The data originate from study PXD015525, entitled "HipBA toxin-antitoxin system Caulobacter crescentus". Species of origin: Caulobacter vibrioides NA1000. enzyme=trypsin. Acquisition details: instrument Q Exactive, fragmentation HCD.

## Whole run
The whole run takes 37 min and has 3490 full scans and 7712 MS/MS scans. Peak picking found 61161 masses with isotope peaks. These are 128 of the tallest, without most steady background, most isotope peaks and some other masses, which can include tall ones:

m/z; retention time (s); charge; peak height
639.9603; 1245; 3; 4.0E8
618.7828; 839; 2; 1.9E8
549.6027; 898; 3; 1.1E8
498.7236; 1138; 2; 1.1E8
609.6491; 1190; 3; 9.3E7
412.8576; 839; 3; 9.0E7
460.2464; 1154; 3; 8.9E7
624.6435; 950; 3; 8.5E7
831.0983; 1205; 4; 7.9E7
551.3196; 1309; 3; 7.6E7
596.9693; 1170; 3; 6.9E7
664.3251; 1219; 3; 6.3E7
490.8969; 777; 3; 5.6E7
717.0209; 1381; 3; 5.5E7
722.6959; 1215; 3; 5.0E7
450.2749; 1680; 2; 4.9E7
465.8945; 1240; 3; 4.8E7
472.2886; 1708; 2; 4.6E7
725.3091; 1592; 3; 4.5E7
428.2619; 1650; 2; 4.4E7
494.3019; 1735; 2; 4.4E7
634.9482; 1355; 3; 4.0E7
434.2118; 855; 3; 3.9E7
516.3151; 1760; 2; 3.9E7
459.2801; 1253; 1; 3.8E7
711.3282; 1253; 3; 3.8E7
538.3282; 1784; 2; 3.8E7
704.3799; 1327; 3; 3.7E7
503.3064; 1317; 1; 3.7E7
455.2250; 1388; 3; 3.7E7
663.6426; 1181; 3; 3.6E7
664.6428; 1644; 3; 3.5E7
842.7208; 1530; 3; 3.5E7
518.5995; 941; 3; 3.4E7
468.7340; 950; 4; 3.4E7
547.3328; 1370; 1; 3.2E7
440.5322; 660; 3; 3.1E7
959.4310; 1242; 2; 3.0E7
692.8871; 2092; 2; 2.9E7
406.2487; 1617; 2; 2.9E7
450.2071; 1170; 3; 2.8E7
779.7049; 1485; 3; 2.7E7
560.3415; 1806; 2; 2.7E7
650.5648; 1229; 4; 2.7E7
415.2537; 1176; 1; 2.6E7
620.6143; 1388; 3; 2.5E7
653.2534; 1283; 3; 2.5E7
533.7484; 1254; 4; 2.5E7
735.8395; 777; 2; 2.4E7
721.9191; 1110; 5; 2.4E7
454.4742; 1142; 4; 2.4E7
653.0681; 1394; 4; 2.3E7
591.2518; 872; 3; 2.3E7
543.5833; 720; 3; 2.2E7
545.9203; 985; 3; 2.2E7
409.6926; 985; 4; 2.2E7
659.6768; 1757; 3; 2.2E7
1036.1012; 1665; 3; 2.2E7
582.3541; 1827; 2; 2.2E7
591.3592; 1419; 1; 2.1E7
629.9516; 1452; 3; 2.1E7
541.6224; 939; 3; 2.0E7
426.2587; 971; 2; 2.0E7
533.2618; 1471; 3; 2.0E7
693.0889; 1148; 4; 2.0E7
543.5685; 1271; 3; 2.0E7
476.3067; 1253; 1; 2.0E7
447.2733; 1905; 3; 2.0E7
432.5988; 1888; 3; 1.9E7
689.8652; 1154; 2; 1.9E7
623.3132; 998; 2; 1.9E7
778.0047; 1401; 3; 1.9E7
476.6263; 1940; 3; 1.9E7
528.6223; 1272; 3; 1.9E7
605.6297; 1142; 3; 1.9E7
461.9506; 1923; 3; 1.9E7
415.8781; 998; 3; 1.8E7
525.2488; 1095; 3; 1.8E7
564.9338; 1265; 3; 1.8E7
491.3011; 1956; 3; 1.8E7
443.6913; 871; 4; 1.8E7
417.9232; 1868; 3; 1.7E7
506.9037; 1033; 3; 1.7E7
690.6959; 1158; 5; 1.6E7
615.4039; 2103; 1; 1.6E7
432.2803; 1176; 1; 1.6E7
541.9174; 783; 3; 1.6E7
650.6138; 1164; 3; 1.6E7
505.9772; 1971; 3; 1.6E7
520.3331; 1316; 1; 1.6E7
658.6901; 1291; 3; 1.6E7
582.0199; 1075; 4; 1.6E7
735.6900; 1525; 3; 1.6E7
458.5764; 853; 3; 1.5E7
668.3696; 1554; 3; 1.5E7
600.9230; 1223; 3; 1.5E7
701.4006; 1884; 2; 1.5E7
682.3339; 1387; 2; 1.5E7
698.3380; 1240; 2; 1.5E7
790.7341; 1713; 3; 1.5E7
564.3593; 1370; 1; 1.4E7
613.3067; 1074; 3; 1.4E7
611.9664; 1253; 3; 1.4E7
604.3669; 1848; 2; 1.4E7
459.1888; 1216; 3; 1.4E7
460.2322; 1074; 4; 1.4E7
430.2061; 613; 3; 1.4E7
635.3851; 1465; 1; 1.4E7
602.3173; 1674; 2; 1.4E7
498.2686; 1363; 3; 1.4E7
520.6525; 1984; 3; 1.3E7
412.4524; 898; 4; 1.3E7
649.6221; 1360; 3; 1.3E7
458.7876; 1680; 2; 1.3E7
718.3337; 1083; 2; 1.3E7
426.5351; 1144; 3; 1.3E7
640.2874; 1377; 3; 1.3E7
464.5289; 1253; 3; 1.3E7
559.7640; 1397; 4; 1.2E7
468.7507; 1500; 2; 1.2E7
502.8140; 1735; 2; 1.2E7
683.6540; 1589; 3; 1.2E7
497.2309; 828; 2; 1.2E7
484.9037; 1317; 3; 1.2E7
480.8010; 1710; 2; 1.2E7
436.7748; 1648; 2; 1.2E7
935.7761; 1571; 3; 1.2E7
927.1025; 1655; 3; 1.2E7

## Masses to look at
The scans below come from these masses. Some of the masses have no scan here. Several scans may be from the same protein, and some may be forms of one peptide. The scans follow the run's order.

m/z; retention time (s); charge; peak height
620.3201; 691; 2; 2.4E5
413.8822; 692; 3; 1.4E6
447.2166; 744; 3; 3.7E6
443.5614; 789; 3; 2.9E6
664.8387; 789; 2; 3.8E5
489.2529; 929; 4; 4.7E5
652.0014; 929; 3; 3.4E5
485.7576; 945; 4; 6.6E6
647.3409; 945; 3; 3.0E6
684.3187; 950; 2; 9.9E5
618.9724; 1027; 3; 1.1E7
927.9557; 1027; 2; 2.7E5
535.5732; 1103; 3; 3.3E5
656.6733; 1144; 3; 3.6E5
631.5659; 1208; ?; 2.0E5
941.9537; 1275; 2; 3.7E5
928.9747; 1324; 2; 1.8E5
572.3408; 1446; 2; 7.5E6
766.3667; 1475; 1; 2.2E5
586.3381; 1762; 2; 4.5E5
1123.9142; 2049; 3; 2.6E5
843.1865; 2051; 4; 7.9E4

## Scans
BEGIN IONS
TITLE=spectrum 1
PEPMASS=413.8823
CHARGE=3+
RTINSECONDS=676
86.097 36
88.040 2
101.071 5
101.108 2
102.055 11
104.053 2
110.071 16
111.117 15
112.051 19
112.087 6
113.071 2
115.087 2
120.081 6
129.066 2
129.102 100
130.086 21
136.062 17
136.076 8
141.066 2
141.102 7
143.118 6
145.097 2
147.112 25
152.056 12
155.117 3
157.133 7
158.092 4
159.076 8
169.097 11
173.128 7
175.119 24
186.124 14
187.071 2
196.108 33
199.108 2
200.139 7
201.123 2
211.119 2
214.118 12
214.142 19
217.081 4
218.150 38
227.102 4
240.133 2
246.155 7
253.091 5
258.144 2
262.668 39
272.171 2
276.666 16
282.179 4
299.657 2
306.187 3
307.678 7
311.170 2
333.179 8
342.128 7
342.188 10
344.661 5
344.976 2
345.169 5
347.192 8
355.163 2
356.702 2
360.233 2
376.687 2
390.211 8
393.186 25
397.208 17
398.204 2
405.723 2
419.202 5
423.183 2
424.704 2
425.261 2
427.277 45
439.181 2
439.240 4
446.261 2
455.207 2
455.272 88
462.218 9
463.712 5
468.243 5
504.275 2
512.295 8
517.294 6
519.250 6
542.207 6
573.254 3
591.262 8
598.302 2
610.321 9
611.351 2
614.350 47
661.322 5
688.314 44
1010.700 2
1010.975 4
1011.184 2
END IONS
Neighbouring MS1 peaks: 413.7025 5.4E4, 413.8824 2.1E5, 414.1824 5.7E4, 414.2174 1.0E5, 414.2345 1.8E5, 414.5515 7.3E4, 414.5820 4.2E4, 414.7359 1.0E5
Peak labels:
147.112	y(1)
347.192	y(3)
462.218	y(4)
591.262	y(5)
688.314	y(6)
344.661	y(6)²⁺
393.186	y(7)²⁺
342.188	b(4)
455.272	b(5)
276.666	b(6)²⁺
129.102	y(1)-H2O
130.086	y(1)-NH3
258.144	y(2)-H2O
573.254	y(5)-H2O
211.119	b(2)-NH3
427.277	a(5)
342.128	internal PED
439.181	internal PPED
542.207	internal PEDAE
86.097	imm. L/I
88.040	imm. D
101.108	imm. K
102.055	imm. E
112.087	imm. R-NH3
Plausible peptides:
#1 ARGGLPPEDAEK [0.98]
Source protein: Trigger factor (tig, B8GX17)

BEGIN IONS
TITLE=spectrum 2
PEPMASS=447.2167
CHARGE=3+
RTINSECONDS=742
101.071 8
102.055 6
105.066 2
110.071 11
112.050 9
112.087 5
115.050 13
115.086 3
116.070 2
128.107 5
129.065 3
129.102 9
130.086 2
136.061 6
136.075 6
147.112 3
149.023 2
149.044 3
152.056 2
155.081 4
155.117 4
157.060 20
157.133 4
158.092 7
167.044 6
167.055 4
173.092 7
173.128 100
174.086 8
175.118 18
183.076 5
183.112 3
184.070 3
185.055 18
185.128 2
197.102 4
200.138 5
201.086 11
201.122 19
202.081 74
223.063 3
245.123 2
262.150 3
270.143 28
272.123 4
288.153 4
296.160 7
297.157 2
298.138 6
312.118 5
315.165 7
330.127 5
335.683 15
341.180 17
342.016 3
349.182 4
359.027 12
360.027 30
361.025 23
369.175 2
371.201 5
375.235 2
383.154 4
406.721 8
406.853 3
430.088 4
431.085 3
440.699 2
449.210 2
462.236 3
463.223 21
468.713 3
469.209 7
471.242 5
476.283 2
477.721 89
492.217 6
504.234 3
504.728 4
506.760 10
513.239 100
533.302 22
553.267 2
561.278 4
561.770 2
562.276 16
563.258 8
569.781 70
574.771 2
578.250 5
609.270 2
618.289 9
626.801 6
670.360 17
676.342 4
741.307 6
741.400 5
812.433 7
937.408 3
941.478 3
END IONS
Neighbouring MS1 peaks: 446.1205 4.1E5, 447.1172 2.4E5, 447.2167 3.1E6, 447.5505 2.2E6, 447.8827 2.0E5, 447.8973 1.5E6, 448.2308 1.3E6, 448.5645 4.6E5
Peak labels:
175.118	y(1)
262.150	y(2)
349.182	y(3)
463.223	y(4)
578.250	y(5)
741.307	y(6)
449.210	y(7)²⁺
477.721	y(8)²⁺
513.239	y(9)²⁺
569.781	y(10)²⁺
626.801	y(11)²⁺
202.081	b(2)
315.165	b(3)
158.092	y(1)-NH3
245.123	y(2)-NH3
440.699	y(7)-NH3²⁺
937.408	y(8)-NH3
468.713	y(8)-H2O²⁺
469.209	y(8)-NH3²⁺
504.234	y(9)-H2O²⁺
504.728	y(9)-NH3²⁺
618.289	y(11)-NH3²⁺
184.070	b(2)-H2O
185.055	b(2)-NH3
297.157	b(3)-H2O
298.138	b(3)-NH3
369.175	b(4)-NH3
174.086	a(2)
101.071	internal AG-CO
129.065	internal AG
157.133	internal LA-CO
185.128	internal LA
492.217	internal GRYD
112.087	imm. R-NH3
136.075	imm. Y
Plausible peptides:
#1 SNLAGRYDNSSR [0.99]
Source protein: Trigger factor (tig, B8GX17)

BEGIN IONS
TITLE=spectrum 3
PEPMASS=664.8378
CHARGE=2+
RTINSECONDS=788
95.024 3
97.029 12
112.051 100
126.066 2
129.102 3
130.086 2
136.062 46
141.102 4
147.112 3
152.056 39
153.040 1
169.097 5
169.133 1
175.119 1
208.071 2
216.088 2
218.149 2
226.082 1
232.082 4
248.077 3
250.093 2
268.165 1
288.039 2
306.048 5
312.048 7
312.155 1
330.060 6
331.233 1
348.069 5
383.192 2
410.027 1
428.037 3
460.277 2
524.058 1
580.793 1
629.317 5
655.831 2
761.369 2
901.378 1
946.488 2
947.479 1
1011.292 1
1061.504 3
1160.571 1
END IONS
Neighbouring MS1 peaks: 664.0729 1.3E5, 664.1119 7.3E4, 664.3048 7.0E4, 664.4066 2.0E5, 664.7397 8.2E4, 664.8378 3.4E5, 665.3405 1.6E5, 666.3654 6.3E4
Peak labels:
147.112	y(1)
218.149	y(2)
331.233	y(3)
460.277	y(4)
761.369	y(7)
946.488	y(9)
1061.504	y(10)
1160.571	y(11)
580.793	y(11)²⁺
629.317	y(12)²⁺
169.097	b(2)
268.165	b(3)
383.192	b(4)
129.102	y(1)-H2O
130.086	y(1)-NH3
141.102	a(2)
655.831	prec-H2O²⁺
Plausible peptides:
#1 APVDGKADDELAK [0.90]
Source protein: Trigger factor (tig, B8GX17)

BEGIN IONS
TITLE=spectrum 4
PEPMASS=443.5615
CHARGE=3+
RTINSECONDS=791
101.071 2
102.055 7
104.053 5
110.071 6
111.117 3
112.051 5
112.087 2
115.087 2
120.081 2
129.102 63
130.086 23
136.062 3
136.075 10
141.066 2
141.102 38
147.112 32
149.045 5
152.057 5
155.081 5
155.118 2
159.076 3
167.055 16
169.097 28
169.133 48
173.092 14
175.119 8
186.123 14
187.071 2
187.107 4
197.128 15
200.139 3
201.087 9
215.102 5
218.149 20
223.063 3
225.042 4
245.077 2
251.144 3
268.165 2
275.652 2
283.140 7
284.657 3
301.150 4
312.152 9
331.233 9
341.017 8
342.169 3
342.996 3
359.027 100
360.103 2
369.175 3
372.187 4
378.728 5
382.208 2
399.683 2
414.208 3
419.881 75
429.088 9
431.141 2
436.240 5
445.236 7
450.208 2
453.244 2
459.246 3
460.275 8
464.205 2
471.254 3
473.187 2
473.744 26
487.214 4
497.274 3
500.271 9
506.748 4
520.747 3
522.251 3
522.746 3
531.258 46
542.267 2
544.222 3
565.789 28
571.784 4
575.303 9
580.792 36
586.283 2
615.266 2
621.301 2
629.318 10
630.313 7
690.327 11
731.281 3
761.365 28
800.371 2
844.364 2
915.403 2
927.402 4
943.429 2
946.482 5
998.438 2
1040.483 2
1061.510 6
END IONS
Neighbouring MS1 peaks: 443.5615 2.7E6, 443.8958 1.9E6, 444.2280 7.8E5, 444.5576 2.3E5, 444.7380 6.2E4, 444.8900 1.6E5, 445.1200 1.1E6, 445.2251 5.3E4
The same neutral mass as scan 3, at another charge and at about the same time. Recurring here: scan 3's y(2), y(3), y(4), y(7), y(9), y(10), y(11)²⁺ and y(12)²⁺.
Peak labels:
147.112	y(1)
218.149	y(2)
331.233	y(3)
460.275	y(4)
575.303	y(5)
690.327	y(6)
761.365	y(7)
445.236	y(8)²⁺
946.482	y(9)
473.744	y(9)²⁺
1061.510	y(10)
531.258	y(10)²⁺
580.792	y(11)²⁺
629.318	y(12)²⁺
419.881	y(12)³⁺
169.097	b(2)
268.165	b(3)
284.657	b(6)²⁺
998.438	b(10)
129.102	y(1)-H2O
130.086	y(1)-NH3
200.139	y(2)-H2O
522.251	y(10)-H2O²⁺
522.746	y(10)-NH3²⁺
571.784	y(11)-H2O²⁺
275.652	b(6)-H2O²⁺
369.175	b(8)-NH3²⁺
141.102	a(2)
301.150	internal DGK
312.152	internal PVD
360.103	internal DDE
372.187	internal DGKA
431.141	internal ADDE
473.187	internal DDEL
497.274	internal PVDGK
102.055	imm. E
Plausible peptides:
#1 APVDGKADDELAK [0.99]
Source protein: Trigger factor (tig, B8GX17)

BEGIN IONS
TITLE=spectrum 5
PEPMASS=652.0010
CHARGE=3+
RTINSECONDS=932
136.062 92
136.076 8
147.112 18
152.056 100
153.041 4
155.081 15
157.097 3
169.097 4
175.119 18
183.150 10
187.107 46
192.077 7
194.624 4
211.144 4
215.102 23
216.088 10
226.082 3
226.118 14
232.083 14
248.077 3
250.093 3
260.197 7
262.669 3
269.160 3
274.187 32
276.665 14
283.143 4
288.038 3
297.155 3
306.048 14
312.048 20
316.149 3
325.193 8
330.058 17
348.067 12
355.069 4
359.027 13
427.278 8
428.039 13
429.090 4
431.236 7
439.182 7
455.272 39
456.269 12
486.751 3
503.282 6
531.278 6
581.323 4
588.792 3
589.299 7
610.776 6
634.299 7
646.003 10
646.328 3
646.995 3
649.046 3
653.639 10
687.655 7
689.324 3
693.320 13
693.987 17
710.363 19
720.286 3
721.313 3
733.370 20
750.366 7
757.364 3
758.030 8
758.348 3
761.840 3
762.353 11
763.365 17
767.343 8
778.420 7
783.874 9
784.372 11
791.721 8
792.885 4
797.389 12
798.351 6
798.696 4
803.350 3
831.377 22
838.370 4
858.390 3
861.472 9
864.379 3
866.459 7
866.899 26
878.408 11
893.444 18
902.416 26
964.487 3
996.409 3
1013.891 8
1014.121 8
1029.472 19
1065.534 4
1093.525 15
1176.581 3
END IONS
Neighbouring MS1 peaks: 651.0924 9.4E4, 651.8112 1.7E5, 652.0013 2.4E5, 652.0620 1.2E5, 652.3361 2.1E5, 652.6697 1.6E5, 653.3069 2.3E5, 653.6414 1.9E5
Relative to scan 1, this peptide measures about 714.36 Da heavier. Shared peaks include that scan's b(5), b(6)²⁺ and y(1). Moved by the same mass, divided by the ion's charge: that scan's y(4) to 1176.581 (y(10) here), y(7)²⁺ to 750.366 (y(13)²⁺ here).
Peak labels:
147.112	y(1)
260.197	y(2)
503.282	y(4)
733.370	y(6)
861.472	y(7)
431.236	y(7)²⁺
531.278	y(9)²⁺
1176.581	y(10)
588.792	y(10)²⁺
750.366	y(13)²⁺
455.272	b(5)
276.665	b(6)²⁺
325.193	b(7)²⁺
778.420	b(8)
893.444	b(9)
964.487	b(10)
1093.525	b(11)
783.874	b(15)²⁺
486.751	y(8)-H2O²⁺
693.320	y(12)-NH3²⁺
427.278	a(5)
1065.534	a(11)
646.003	prec-H2O³⁺
646.328	prec-NH3³⁺
439.182	internal PPED
784.372	b(15)²⁺ M+1
Plausible peptides:
#1 ARGGLPPEDAEKTEDQLK [0.99]
Source protein: Trigger factor (tig, B8GX17)

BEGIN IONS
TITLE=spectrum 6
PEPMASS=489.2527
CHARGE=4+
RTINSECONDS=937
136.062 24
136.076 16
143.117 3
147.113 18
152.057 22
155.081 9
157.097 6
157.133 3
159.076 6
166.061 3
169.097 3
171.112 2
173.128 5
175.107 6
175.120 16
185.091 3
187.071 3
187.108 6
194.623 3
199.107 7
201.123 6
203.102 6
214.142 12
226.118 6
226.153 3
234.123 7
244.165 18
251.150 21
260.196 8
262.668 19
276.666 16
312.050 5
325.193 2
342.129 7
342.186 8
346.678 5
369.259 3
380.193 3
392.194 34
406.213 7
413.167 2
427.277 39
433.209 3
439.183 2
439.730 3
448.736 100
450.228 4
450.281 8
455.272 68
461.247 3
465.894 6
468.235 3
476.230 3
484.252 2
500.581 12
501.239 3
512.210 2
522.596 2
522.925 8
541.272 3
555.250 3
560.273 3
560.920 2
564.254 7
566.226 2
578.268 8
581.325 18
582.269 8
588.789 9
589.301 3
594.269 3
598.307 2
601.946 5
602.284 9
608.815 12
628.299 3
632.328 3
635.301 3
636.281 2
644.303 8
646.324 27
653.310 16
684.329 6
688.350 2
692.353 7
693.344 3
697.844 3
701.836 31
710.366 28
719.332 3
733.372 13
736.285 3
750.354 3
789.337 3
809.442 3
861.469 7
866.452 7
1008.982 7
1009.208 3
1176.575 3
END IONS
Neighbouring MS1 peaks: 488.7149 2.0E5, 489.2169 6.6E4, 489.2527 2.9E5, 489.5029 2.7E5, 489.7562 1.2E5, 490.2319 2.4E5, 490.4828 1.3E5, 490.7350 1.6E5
The same neutral mass as scan 5, in a different charge state and at about the same time. The peaks in common include scan 5's b(7)²⁺, y(1), y(2), y(6), y(7), y(10), y(10)²⁺ and y(13)²⁺.
Peak labels:
147.113	y(1)
260.196	y(2)
632.328	y(5)
733.372	y(6)
861.469	y(7)
1176.575	y(10)
588.789	y(10)²⁺
653.310	y(11)²⁺
701.836	y(12)²⁺
468.235	y(12)³⁺
750.354	y(13)²⁺
500.581	y(13)³⁺
342.186	b(4)
455.272	b(5)
276.666	b(6)²⁺
325.193	b(7)²⁺
522.925	b(15)³⁺
644.303	y(11)-H2O²⁺
427.277	a(5)
342.129	internal PED
413.167	internal PEDA
439.183	internal PPED
Plausible peptides:
#1 ARGGLPPEDAEKTEDQLK [0.99]
Source protein: Trigger factor (tig, B8GX17)

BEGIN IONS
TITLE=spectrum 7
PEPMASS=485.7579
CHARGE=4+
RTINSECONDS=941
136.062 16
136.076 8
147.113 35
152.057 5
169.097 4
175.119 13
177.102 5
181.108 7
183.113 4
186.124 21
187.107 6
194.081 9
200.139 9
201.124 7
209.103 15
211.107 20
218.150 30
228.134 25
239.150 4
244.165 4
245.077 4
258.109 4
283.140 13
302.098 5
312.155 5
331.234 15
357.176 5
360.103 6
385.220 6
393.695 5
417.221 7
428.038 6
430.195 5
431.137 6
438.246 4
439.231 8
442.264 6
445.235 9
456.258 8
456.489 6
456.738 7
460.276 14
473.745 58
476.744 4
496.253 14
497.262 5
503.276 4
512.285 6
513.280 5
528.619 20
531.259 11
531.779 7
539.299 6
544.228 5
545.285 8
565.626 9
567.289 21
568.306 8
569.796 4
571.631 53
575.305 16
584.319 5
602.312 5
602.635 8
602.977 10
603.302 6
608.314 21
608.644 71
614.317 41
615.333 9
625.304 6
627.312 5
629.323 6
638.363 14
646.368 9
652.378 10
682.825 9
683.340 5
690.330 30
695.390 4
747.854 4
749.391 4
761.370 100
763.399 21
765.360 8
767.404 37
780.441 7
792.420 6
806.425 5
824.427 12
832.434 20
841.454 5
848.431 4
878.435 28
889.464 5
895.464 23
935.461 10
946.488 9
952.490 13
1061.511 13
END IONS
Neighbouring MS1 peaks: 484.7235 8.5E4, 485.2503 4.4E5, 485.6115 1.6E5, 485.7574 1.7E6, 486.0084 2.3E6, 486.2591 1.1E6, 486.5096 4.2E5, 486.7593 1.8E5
Against scan 4, the neutral mass is about 611.34 Da heavier. The peaks in common include scan 4's y(6), y(7), y(8)²⁺, y(9), y(9)²⁺, y(10), y(10)²⁺ and y(12)²⁺. Shifted by that mass: that scan's b(2) to 780.441 (b(7) here).
Peak labels:
147.113	y(1)
218.150	y(2)
331.234	y(3)
460.276	y(4)
575.305	y(5)
690.330	y(6)
761.370	y(7)
889.464	y(8)
445.235	y(8)²⁺
946.488	y(9)
473.745	y(9)²⁺
1061.511	y(10)
531.259	y(10)²⁺
629.323	y(12)²⁺
792.420	y(15)²⁺
528.619	y(15)³⁺
571.631	y(16)³⁺
614.317	y(17)³⁺
228.134	b(2)
357.176	b(3)
780.441	b(7)
201.124	y(2)-NH3
442.264	y(4)-H2O
848.431	y(16)-NH3²⁺
211.107	b(2)-NH3
200.139	a(2)
169.097	internal AP
186.124	internal GK
245.077	internal DE
258.109	internal QE
302.098	internal ADD
312.155	internal PVD
360.103	internal DDE
385.220	internal EVR
430.195	internal KADD
431.137	internal ADDE
456.258	internal EVRA
513.280	internal QEVR
568.306	internal PVDGKA
Plausible peptides:
#1 VQEVRAPVDGKADDELAK [0.99]
Source protein: Trigger factor (tig, B8GX17)

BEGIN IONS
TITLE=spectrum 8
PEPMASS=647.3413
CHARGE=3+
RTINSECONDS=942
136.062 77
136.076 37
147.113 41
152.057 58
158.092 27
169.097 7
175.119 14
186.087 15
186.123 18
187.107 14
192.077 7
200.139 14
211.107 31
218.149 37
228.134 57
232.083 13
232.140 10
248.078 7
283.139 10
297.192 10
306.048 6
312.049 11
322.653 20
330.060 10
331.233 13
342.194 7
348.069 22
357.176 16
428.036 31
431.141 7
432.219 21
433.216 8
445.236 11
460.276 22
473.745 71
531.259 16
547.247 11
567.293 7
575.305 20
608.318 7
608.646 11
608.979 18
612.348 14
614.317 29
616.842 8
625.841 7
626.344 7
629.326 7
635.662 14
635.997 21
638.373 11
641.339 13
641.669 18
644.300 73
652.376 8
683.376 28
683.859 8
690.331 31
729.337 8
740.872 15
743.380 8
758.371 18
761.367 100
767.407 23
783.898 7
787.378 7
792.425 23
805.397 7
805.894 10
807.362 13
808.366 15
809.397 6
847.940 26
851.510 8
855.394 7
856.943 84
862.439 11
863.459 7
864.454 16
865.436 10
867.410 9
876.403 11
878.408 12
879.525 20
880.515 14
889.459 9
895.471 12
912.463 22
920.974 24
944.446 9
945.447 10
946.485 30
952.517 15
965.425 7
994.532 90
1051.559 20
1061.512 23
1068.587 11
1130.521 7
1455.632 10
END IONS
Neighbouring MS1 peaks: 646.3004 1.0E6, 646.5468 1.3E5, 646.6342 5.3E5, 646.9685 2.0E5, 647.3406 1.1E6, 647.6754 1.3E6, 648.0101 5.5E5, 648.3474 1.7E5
Same neutral mass as scan 7, in a different charge state and at about the same time. Shared peaks include scan 7's y(8)²⁺, y(9), y(9)²⁺, y(10), y(10)²⁺, y(12)²⁺, y(15)²⁺ and y(17)³⁺.
Peak labels:
147.113	y(1)
218.149	y(2)
331.233	y(3)
460.276	y(4)
575.305	y(5)
690.331	y(6)
761.367	y(7)
889.459	y(8)
445.236	y(8)²⁺
946.485	y(9)
473.745	y(9)²⁺
1061.512	y(10)
531.259	y(10)²⁺
629.326	y(12)²⁺
792.425	y(15)²⁺
856.943	y(16)²⁺
920.974	y(17)²⁺
614.317	y(17)³⁺
228.134	b(2)
357.176	b(3)
612.348	b(5)
683.376	b(6)
342.194	b(6)²⁺
994.532	b(9)
1051.559	b(10)
625.841	b(12)²⁺
740.872	b(14)²⁺
805.397	b(15)²⁺
847.940	y(16)-H2O²⁺
912.463	y(17)-NH3²⁺
211.107	b(2)-NH3
616.842	b(12)-H2O²⁺
200.139	a(2)
641.339	prec-H2O³⁺
641.669	prec-NH3³⁺
169.097	internal AP
186.123	internal GK
431.141	internal ADDE
626.344	b(12)²⁺ M+1
805.894	b(15)²⁺ M+1
Plausible peptides:
#1 VQEVRAPVDGKADDELAK [0.99]
Source protein: Trigger factor (tig, B8GX17)

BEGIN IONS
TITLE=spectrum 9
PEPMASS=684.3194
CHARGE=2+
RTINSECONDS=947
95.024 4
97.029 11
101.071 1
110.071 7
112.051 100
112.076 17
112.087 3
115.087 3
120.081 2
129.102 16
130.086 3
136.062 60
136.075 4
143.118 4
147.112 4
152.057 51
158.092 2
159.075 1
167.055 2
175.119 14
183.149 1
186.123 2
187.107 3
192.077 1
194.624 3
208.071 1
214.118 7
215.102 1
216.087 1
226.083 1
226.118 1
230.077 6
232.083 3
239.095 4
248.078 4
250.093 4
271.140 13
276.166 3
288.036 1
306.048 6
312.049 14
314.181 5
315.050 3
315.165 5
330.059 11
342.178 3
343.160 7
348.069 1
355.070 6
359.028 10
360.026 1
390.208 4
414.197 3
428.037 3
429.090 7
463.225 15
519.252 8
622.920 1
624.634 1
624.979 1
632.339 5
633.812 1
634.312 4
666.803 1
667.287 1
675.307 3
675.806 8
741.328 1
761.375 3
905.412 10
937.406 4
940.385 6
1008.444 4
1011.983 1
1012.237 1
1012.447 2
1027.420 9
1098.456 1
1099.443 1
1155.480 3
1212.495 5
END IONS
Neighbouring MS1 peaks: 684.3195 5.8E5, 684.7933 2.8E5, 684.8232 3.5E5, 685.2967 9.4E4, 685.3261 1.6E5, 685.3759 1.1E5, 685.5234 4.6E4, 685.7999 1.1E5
Relative to scan 2, the neutral mass is about 28.00 Da heavier. Recurring here: scan 2's y(1) and y(4). Shifted by that mass: scan 2's b(2) to 230.077, b(3) to 343.160.
Peak labels:
175.119	y(1)
463.225	y(4)
230.077	b(2)
343.160	b(3)
414.197	b(4)
905.412	b(8)
158.092	y(1)-NH3
937.406	y(8)-NH3
1008.444	y(9)-NH3
315.165	a(3)
675.307	prec-H2O²⁺
675.806	prec-NH3²⁺
112.087	imm. R-NH3
136.075	imm. Y
Plausible peptides:
#1 (+27.99)-SNLAGRYDNSSR [0.70]
Source protein: Trigger factor (tig, B8GX17), if the peptide is right

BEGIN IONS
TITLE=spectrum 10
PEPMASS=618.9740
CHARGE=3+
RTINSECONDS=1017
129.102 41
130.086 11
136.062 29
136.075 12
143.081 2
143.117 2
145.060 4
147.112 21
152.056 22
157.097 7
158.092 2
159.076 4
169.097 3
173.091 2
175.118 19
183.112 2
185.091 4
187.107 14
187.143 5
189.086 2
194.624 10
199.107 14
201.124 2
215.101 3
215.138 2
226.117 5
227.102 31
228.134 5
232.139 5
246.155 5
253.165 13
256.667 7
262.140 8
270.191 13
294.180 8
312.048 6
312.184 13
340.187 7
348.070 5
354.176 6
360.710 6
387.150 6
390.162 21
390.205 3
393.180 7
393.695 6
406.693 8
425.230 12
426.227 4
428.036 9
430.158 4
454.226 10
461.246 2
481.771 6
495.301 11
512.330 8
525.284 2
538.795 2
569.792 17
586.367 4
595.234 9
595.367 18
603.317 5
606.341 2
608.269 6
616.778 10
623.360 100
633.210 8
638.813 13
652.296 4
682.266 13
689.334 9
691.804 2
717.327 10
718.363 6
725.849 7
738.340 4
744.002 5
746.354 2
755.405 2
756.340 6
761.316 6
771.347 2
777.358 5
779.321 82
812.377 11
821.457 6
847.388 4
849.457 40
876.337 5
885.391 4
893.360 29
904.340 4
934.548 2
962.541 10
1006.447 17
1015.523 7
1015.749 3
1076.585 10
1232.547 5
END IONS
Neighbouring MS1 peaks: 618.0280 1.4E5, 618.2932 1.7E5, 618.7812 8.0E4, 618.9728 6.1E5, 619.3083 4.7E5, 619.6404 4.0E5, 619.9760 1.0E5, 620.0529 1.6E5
Peak labels:
147.112	y(1)
262.140	y(2)
393.180	y(3)
595.234	y(5)
682.266	y(6)
779.321	y(7)
390.162	y(7)²⁺
893.360	y(8)
1006.447	y(9)
1232.547	y(11)
616.778	y(11)²⁺
270.191	b(2)
495.301	b(5)
623.360	b(6)
312.184	b(6)²⁺
360.710	b(7)²⁺
849.457	b(8)
425.230	b(8)²⁺
962.541	b(9)
481.771	b(9)²⁺
1076.585	b(10)
538.795	b(10)²⁺
129.102	y(1)-H2O
130.086	y(1)-NH3
761.316	y(7)-H2O
876.337	y(8)-NH3
608.269	y(11)-NH3²⁺
253.165	b(2)-NH3
175.118	b(3)-H2O²⁺
606.341	b(6)-NH3
595.367	a(6)
821.457	a(8)
934.548	a(9)
157.097	internal PS-CO
169.097	internal PA
185.091	internal PS
199.107	internal PE-CO
226.117	internal QP
227.102	internal PE
228.134	internal LN
340.187	internal PEL
354.176	internal PAGQ
387.150	internal PSSD
454.226	internal PELN
Plausible peptides:
#1 LRPAGQPELNPSSDMDK [0.99]
Source protein: Trigger factor (tig, B8GX17)

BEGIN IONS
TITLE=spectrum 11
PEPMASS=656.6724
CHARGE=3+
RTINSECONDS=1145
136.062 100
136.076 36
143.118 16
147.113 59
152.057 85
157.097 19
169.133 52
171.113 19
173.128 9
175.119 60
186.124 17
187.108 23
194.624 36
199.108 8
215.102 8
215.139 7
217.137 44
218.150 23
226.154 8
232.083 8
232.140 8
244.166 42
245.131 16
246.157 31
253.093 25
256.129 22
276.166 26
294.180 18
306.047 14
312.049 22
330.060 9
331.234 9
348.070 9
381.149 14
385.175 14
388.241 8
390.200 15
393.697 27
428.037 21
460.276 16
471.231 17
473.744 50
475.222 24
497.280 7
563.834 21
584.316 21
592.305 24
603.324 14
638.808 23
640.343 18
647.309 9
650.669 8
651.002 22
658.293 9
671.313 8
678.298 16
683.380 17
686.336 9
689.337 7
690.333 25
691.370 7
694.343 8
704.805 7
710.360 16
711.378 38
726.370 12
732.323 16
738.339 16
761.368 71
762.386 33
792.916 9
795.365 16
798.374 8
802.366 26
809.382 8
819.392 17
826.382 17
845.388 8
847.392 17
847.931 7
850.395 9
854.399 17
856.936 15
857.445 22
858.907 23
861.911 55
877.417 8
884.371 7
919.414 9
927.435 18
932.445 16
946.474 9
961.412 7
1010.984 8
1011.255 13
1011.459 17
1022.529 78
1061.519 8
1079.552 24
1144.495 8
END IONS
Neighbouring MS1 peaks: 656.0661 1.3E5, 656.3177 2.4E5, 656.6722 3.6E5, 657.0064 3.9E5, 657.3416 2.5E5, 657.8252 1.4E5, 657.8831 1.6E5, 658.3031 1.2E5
Relative to scan 7, the neutral mass is about 27.99 Da heavier. Shared peaks include that scan's y(2), y(3), y(4), y(6), y(7), y(9), y(9)²⁺ and y(10). Moved by the same mass: that scan's b(2) to 256.129, b(3) to 385.175.
Peak labels:
147.113	y(1)
218.150	y(2)
331.234	y(3)
460.276	y(4)
690.333	y(6)
761.368	y(7)
946.474	y(9)
473.744	y(9)²⁺
1061.519	y(10)
856.936	y(16)²⁺
256.129	b(2)
385.175	b(3)
640.343	b(5)
711.378	b(6)
1022.529	b(9)
1079.552	b(10)
819.392	b(15)²⁺
847.931	y(16)-H2O²⁺
694.343	b(6)-NH3
683.380	a(6)
650.669	prec-H2O³⁺
651.002	prec-NH3³⁺
857.445	y(16)²⁺ M+1
Plausible peptides:
#1 (+27.99)-VQEVRAPVDGKADDELAK [0.90]
Source protein: Trigger factor (tig, B8GX17)

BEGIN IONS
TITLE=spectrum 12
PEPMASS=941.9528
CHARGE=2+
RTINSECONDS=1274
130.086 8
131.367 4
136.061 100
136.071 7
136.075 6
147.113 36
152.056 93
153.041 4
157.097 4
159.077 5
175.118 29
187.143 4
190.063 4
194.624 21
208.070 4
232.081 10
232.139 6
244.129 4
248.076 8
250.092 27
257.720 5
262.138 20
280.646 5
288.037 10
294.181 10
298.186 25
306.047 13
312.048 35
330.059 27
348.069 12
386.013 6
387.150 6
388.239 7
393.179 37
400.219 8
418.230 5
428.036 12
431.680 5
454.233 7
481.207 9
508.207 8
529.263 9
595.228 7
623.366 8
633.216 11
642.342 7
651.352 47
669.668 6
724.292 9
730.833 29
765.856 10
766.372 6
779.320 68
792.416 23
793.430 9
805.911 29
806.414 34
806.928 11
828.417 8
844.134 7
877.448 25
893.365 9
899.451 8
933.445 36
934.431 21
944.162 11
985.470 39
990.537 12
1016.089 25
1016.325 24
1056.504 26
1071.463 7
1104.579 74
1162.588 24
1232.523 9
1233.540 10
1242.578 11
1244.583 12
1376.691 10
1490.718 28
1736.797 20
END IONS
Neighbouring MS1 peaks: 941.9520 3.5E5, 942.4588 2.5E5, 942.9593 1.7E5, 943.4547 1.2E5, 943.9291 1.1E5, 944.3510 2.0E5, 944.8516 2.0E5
Relative to scan 10, this peptide measures about 27.99 Da heavier. Recurring here: that scan's y(1), y(2), y(3), y(5), y(7), y(8) and y(11). Moved by the same mass: that scan's b(2) to 298.186, b(6) to 651.352, b(8) to 877.448, b(9) to 990.537, b(10) to 1104.579.
Peak labels:
147.113	y(1)
262.138	y(2)
393.179	y(3)
508.207	y(4)
595.228	y(5)
779.320	y(7)
893.365	y(8)
1232.523	y(11)
298.186	b(2)
651.352	b(6)
877.448	b(8)
990.537	b(9)
1104.579	b(10)
1490.718	b(14)
1736.797	b(16)
130.086	y(1)-NH3
244.129	y(2)-H2O
933.445	prec-NH3²⁺
387.150	internal PSSD
633.216	internal PSSDMD
Plausible peptides:
#1 (+27.99)-LRPAGQPELNPSSDMDK [0.70]
Source protein: Trigger factor (tig, B8GX17), if the peptide is right

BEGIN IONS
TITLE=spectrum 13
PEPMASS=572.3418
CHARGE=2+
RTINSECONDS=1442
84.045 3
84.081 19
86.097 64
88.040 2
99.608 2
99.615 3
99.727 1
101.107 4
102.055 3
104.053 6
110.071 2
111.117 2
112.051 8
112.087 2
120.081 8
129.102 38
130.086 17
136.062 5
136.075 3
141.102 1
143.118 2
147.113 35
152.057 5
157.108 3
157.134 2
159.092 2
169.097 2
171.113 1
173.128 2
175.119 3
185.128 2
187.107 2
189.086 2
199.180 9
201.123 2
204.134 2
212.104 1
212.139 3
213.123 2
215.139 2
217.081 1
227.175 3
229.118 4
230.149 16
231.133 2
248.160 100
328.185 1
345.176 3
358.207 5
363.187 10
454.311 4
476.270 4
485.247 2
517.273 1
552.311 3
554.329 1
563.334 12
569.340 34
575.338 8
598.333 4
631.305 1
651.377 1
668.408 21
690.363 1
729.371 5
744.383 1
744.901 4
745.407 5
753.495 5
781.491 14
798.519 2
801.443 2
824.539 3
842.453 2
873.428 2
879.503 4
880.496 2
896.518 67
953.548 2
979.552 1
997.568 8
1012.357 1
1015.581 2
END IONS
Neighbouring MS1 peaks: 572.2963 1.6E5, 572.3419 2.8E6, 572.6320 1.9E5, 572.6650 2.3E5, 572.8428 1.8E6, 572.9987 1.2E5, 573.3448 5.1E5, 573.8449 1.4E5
Peak labels:
147.113	y(1)
248.160	y(2)
363.187	y(3)
476.270	y(4)
575.338	y(5)
690.363	y(6)
454.311	b(4)
569.340	b(5)
668.408	b(6)
781.491	b(7)
896.518	b(8)
997.568	b(9)
129.102	y(1)-H2O
130.086	y(1)-NH3
230.149	y(2)-H2O
231.133	y(2)-NH3
345.176	y(3)-H2O
552.311	b(5)-NH3
651.377	b(6)-NH3
979.552	b(9)-H2O
753.495	a(7)
563.334	prec-H2O²⁺
157.134	internal AL-CO
185.128	internal AL
189.086	internal DT-CO
199.180	internal LL-CO
201.123	internal LD-CO
217.081	internal DT
227.175	internal LL
229.118	internal LD
328.185	internal LDV
84.081	imm. K-NH3
86.097	imm. L/I
88.040	imm. D
101.107	imm. K
112.087	imm. R-NH3
Plausible peptides:
#1 RALLDVLDTK [0.99]
Source protein: Trigger factor (tig, B8GX17)
Apparently also in the isolation window: RVDNLMIELDGTPNK, 3+, precursor 572.30. Ions: y(3) 358.207, b(4) 485.247, b(5) 598.333, y(6) 631.305, b(6) 729.371, y(7) 744.383, b(7) 842.453, y(8) 873.428

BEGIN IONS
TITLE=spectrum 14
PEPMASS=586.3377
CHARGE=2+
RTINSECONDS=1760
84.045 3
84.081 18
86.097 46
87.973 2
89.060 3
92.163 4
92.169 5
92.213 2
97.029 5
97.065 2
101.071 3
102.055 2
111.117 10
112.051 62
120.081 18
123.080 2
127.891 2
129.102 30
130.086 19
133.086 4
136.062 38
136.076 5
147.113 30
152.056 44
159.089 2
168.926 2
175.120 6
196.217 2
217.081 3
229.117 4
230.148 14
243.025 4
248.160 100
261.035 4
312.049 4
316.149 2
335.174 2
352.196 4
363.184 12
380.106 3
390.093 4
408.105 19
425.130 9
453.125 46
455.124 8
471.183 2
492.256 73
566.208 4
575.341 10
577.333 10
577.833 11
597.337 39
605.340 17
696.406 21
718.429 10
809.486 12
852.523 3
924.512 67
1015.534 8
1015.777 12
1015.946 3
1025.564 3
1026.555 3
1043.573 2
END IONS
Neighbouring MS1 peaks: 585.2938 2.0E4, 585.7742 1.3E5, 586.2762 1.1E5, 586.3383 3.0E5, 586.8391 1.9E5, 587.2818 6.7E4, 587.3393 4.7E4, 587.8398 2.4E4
Compared with scan 13, the neutral mass is about 27.99 Da heavier. Shared peaks include scan 13's y(1), y(2), y(3) and y(5). Shifted by that mass: scan 13's b(5) to 597.337, b(6) to 696.406, b(7) to 809.486, b(8) to 924.512, b(9) to 1025.564.
Peak labels:
147.113	y(1)
248.160	y(2)
363.184	y(3)
575.341	y(5)
597.337	b(5)
696.406	b(6)
809.486	b(7)
924.512	b(8)
1025.564	b(9)
129.102	y(1)-H2O
130.086	y(1)-NH3
230.148	y(2)-H2O
352.196	b(3)-NH3
577.333	prec-H2O²⁺
217.081	internal DT
229.117	internal LD
84.081	imm. K-NH3
86.097	imm. L/I
577.833	prec-H2O²⁺ M+1
Plausible peptides:
#1 (+27.99)-RALLDVLDTK [0.70]
Source protein: Trigger factor (tig, B8GX17), if the peptide is right

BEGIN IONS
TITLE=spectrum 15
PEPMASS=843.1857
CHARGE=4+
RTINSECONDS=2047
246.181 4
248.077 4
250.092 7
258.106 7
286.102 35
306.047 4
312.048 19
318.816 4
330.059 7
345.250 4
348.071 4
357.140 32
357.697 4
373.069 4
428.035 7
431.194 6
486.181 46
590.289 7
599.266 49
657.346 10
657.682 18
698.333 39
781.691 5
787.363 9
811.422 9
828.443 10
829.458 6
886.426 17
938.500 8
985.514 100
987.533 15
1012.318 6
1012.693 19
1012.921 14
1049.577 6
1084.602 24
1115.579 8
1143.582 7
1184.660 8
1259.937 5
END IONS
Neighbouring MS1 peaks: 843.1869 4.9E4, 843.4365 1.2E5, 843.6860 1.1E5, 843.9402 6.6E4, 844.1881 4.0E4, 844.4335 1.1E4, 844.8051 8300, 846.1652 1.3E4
Peak labels:
246.181	y(2)
345.250	y(3)
828.443	y(8)
1084.602	y(11)
985.514	y(19)²⁺
657.346	y(19)³⁺
1115.579	y(21)²⁺
286.102	b(3)
357.140	b(4)
486.181	b(5)
599.266	b(6)
698.333	b(7)
811.422	b(8)
258.106	a(3)
431.194	internal PGFE
657.682	y(19)³⁺ M+1
Plausible peptides:
#1 (+27.99)-AEGAELVLGSGQFIPGFEDQLVGAKPGDDVVVK [0.40]
Source protein: Trigger factor (tig, B8GX17), if the peptide is right

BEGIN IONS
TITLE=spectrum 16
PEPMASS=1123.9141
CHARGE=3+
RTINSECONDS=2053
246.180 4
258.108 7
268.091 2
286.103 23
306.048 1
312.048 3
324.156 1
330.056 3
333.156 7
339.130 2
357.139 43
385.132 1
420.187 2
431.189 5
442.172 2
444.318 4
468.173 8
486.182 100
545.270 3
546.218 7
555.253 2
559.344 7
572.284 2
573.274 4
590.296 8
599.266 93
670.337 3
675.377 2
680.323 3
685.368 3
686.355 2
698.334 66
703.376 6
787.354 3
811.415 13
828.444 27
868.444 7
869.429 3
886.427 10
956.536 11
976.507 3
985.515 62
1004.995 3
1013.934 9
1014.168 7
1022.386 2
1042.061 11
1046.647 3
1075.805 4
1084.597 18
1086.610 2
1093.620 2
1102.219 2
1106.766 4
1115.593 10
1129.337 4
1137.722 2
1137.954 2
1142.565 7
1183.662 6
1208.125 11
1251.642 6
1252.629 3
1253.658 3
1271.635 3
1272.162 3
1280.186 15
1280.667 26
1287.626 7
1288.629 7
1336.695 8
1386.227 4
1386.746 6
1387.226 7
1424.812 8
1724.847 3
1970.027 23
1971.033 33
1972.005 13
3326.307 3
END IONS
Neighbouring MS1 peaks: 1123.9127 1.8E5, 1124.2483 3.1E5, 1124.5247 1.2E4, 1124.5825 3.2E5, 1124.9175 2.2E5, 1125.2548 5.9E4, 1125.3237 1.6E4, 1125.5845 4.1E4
Peak labels:
246.180	y(2)
444.318	y(4)
559.344	y(5)
828.444	y(8)
956.536	y(9)
1084.597	y(11)
1183.662	y(12)
1424.812	y(14)
1970.027	y(19)
985.515	y(19)²⁺
1042.061	y(20)²⁺
1115.593	y(21)²⁺
1208.125	y(23)²⁺
1251.642	y(24)²⁺
1336.695	y(26)²⁺
1386.227	y(27)²⁺
286.103	b(3)
357.139	b(4)
486.182	b(5)
599.266	b(6)
698.334	b(7)
811.415	b(8)
868.444	b(9)
1287.626	b(13)
1271.635	b(25)²⁺
976.507	y(19)-H2O²⁺
268.091	b(3)-H2O
339.130	b(4)-H2O
468.173	b(5)-H2O
680.323	b(7)-H2O
258.108	a(3)
670.337	a(7)
333.156	internal GQF
385.132	internal PGDD
420.187	internal SGQF
431.189	internal PGFE
546.218	internal PGFED
1288.629	b(13) M+1
1971.033	y(19) M+1
Plausible peptides:
#1 (+27.99)-AEGAELVLGSGQFIPGFEDQLVGAKPGDDVVVK [0.90]
Source protein: Trigger factor (tig, B8GX17)

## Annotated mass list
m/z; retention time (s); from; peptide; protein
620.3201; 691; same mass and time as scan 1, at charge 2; ARGGLPPEDAEK; tig
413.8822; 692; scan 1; ARGGLPPEDAEK; tig
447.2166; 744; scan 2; SNLAGRYDNSSR; tig
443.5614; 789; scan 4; APVDGKADDELAK; tig
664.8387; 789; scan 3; APVDGKADDELAK; tig
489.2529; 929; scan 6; ARGGLPPEDAEKTEDQLK; tig
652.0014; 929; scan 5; ARGGLPPEDAEKTEDQLK; tig
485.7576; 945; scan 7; VQEVRAPVDGKADDELAK; tig
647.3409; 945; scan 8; VQEVRAPVDGKADDELAK; tig
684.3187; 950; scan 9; (+27.99)-SNLAGRYDNSSR (uncertain); tig, if the peptide is right
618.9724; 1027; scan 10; LRPAGQPELNPSSDMDK; tig
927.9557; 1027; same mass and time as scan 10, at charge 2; LRPAGQPELNPSSDMDK; tig
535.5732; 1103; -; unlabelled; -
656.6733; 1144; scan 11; (+27.99)-VQEVRAPVDGKADDELAK; tig
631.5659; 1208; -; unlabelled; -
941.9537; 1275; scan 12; (+27.99)-LRPAGQPELNPSSDMDK (uncertain); tig, if the peptide is right
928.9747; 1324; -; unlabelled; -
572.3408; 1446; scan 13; RALLDVLDTK; tig
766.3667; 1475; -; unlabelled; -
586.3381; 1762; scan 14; (+27.99)-RALLDVLDTK (uncertain); tig, if the peptide is right
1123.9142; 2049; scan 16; (+27.99)-AEGAELVLGSGQFIPGFEDQLVGAKPGDDVVVK; tig
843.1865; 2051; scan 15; (+27.99)-AEGAELVLGSGQFIPGFEDQLVGAKPGDDVVVK (only a guess); tig, if the peptide is right

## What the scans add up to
- Scans 1, 2, 3, 4, 5, 6, 7, 8, 10, 11, 13 and 16: 8 peptides of Trigger factor (tig, B8GX17). These scans cover residues 84-100, 190-222, 245-262, 278-289, 294-303 and 329-346 of its 452 residues. Scans 9, 12, 14 and 15 may belong here too.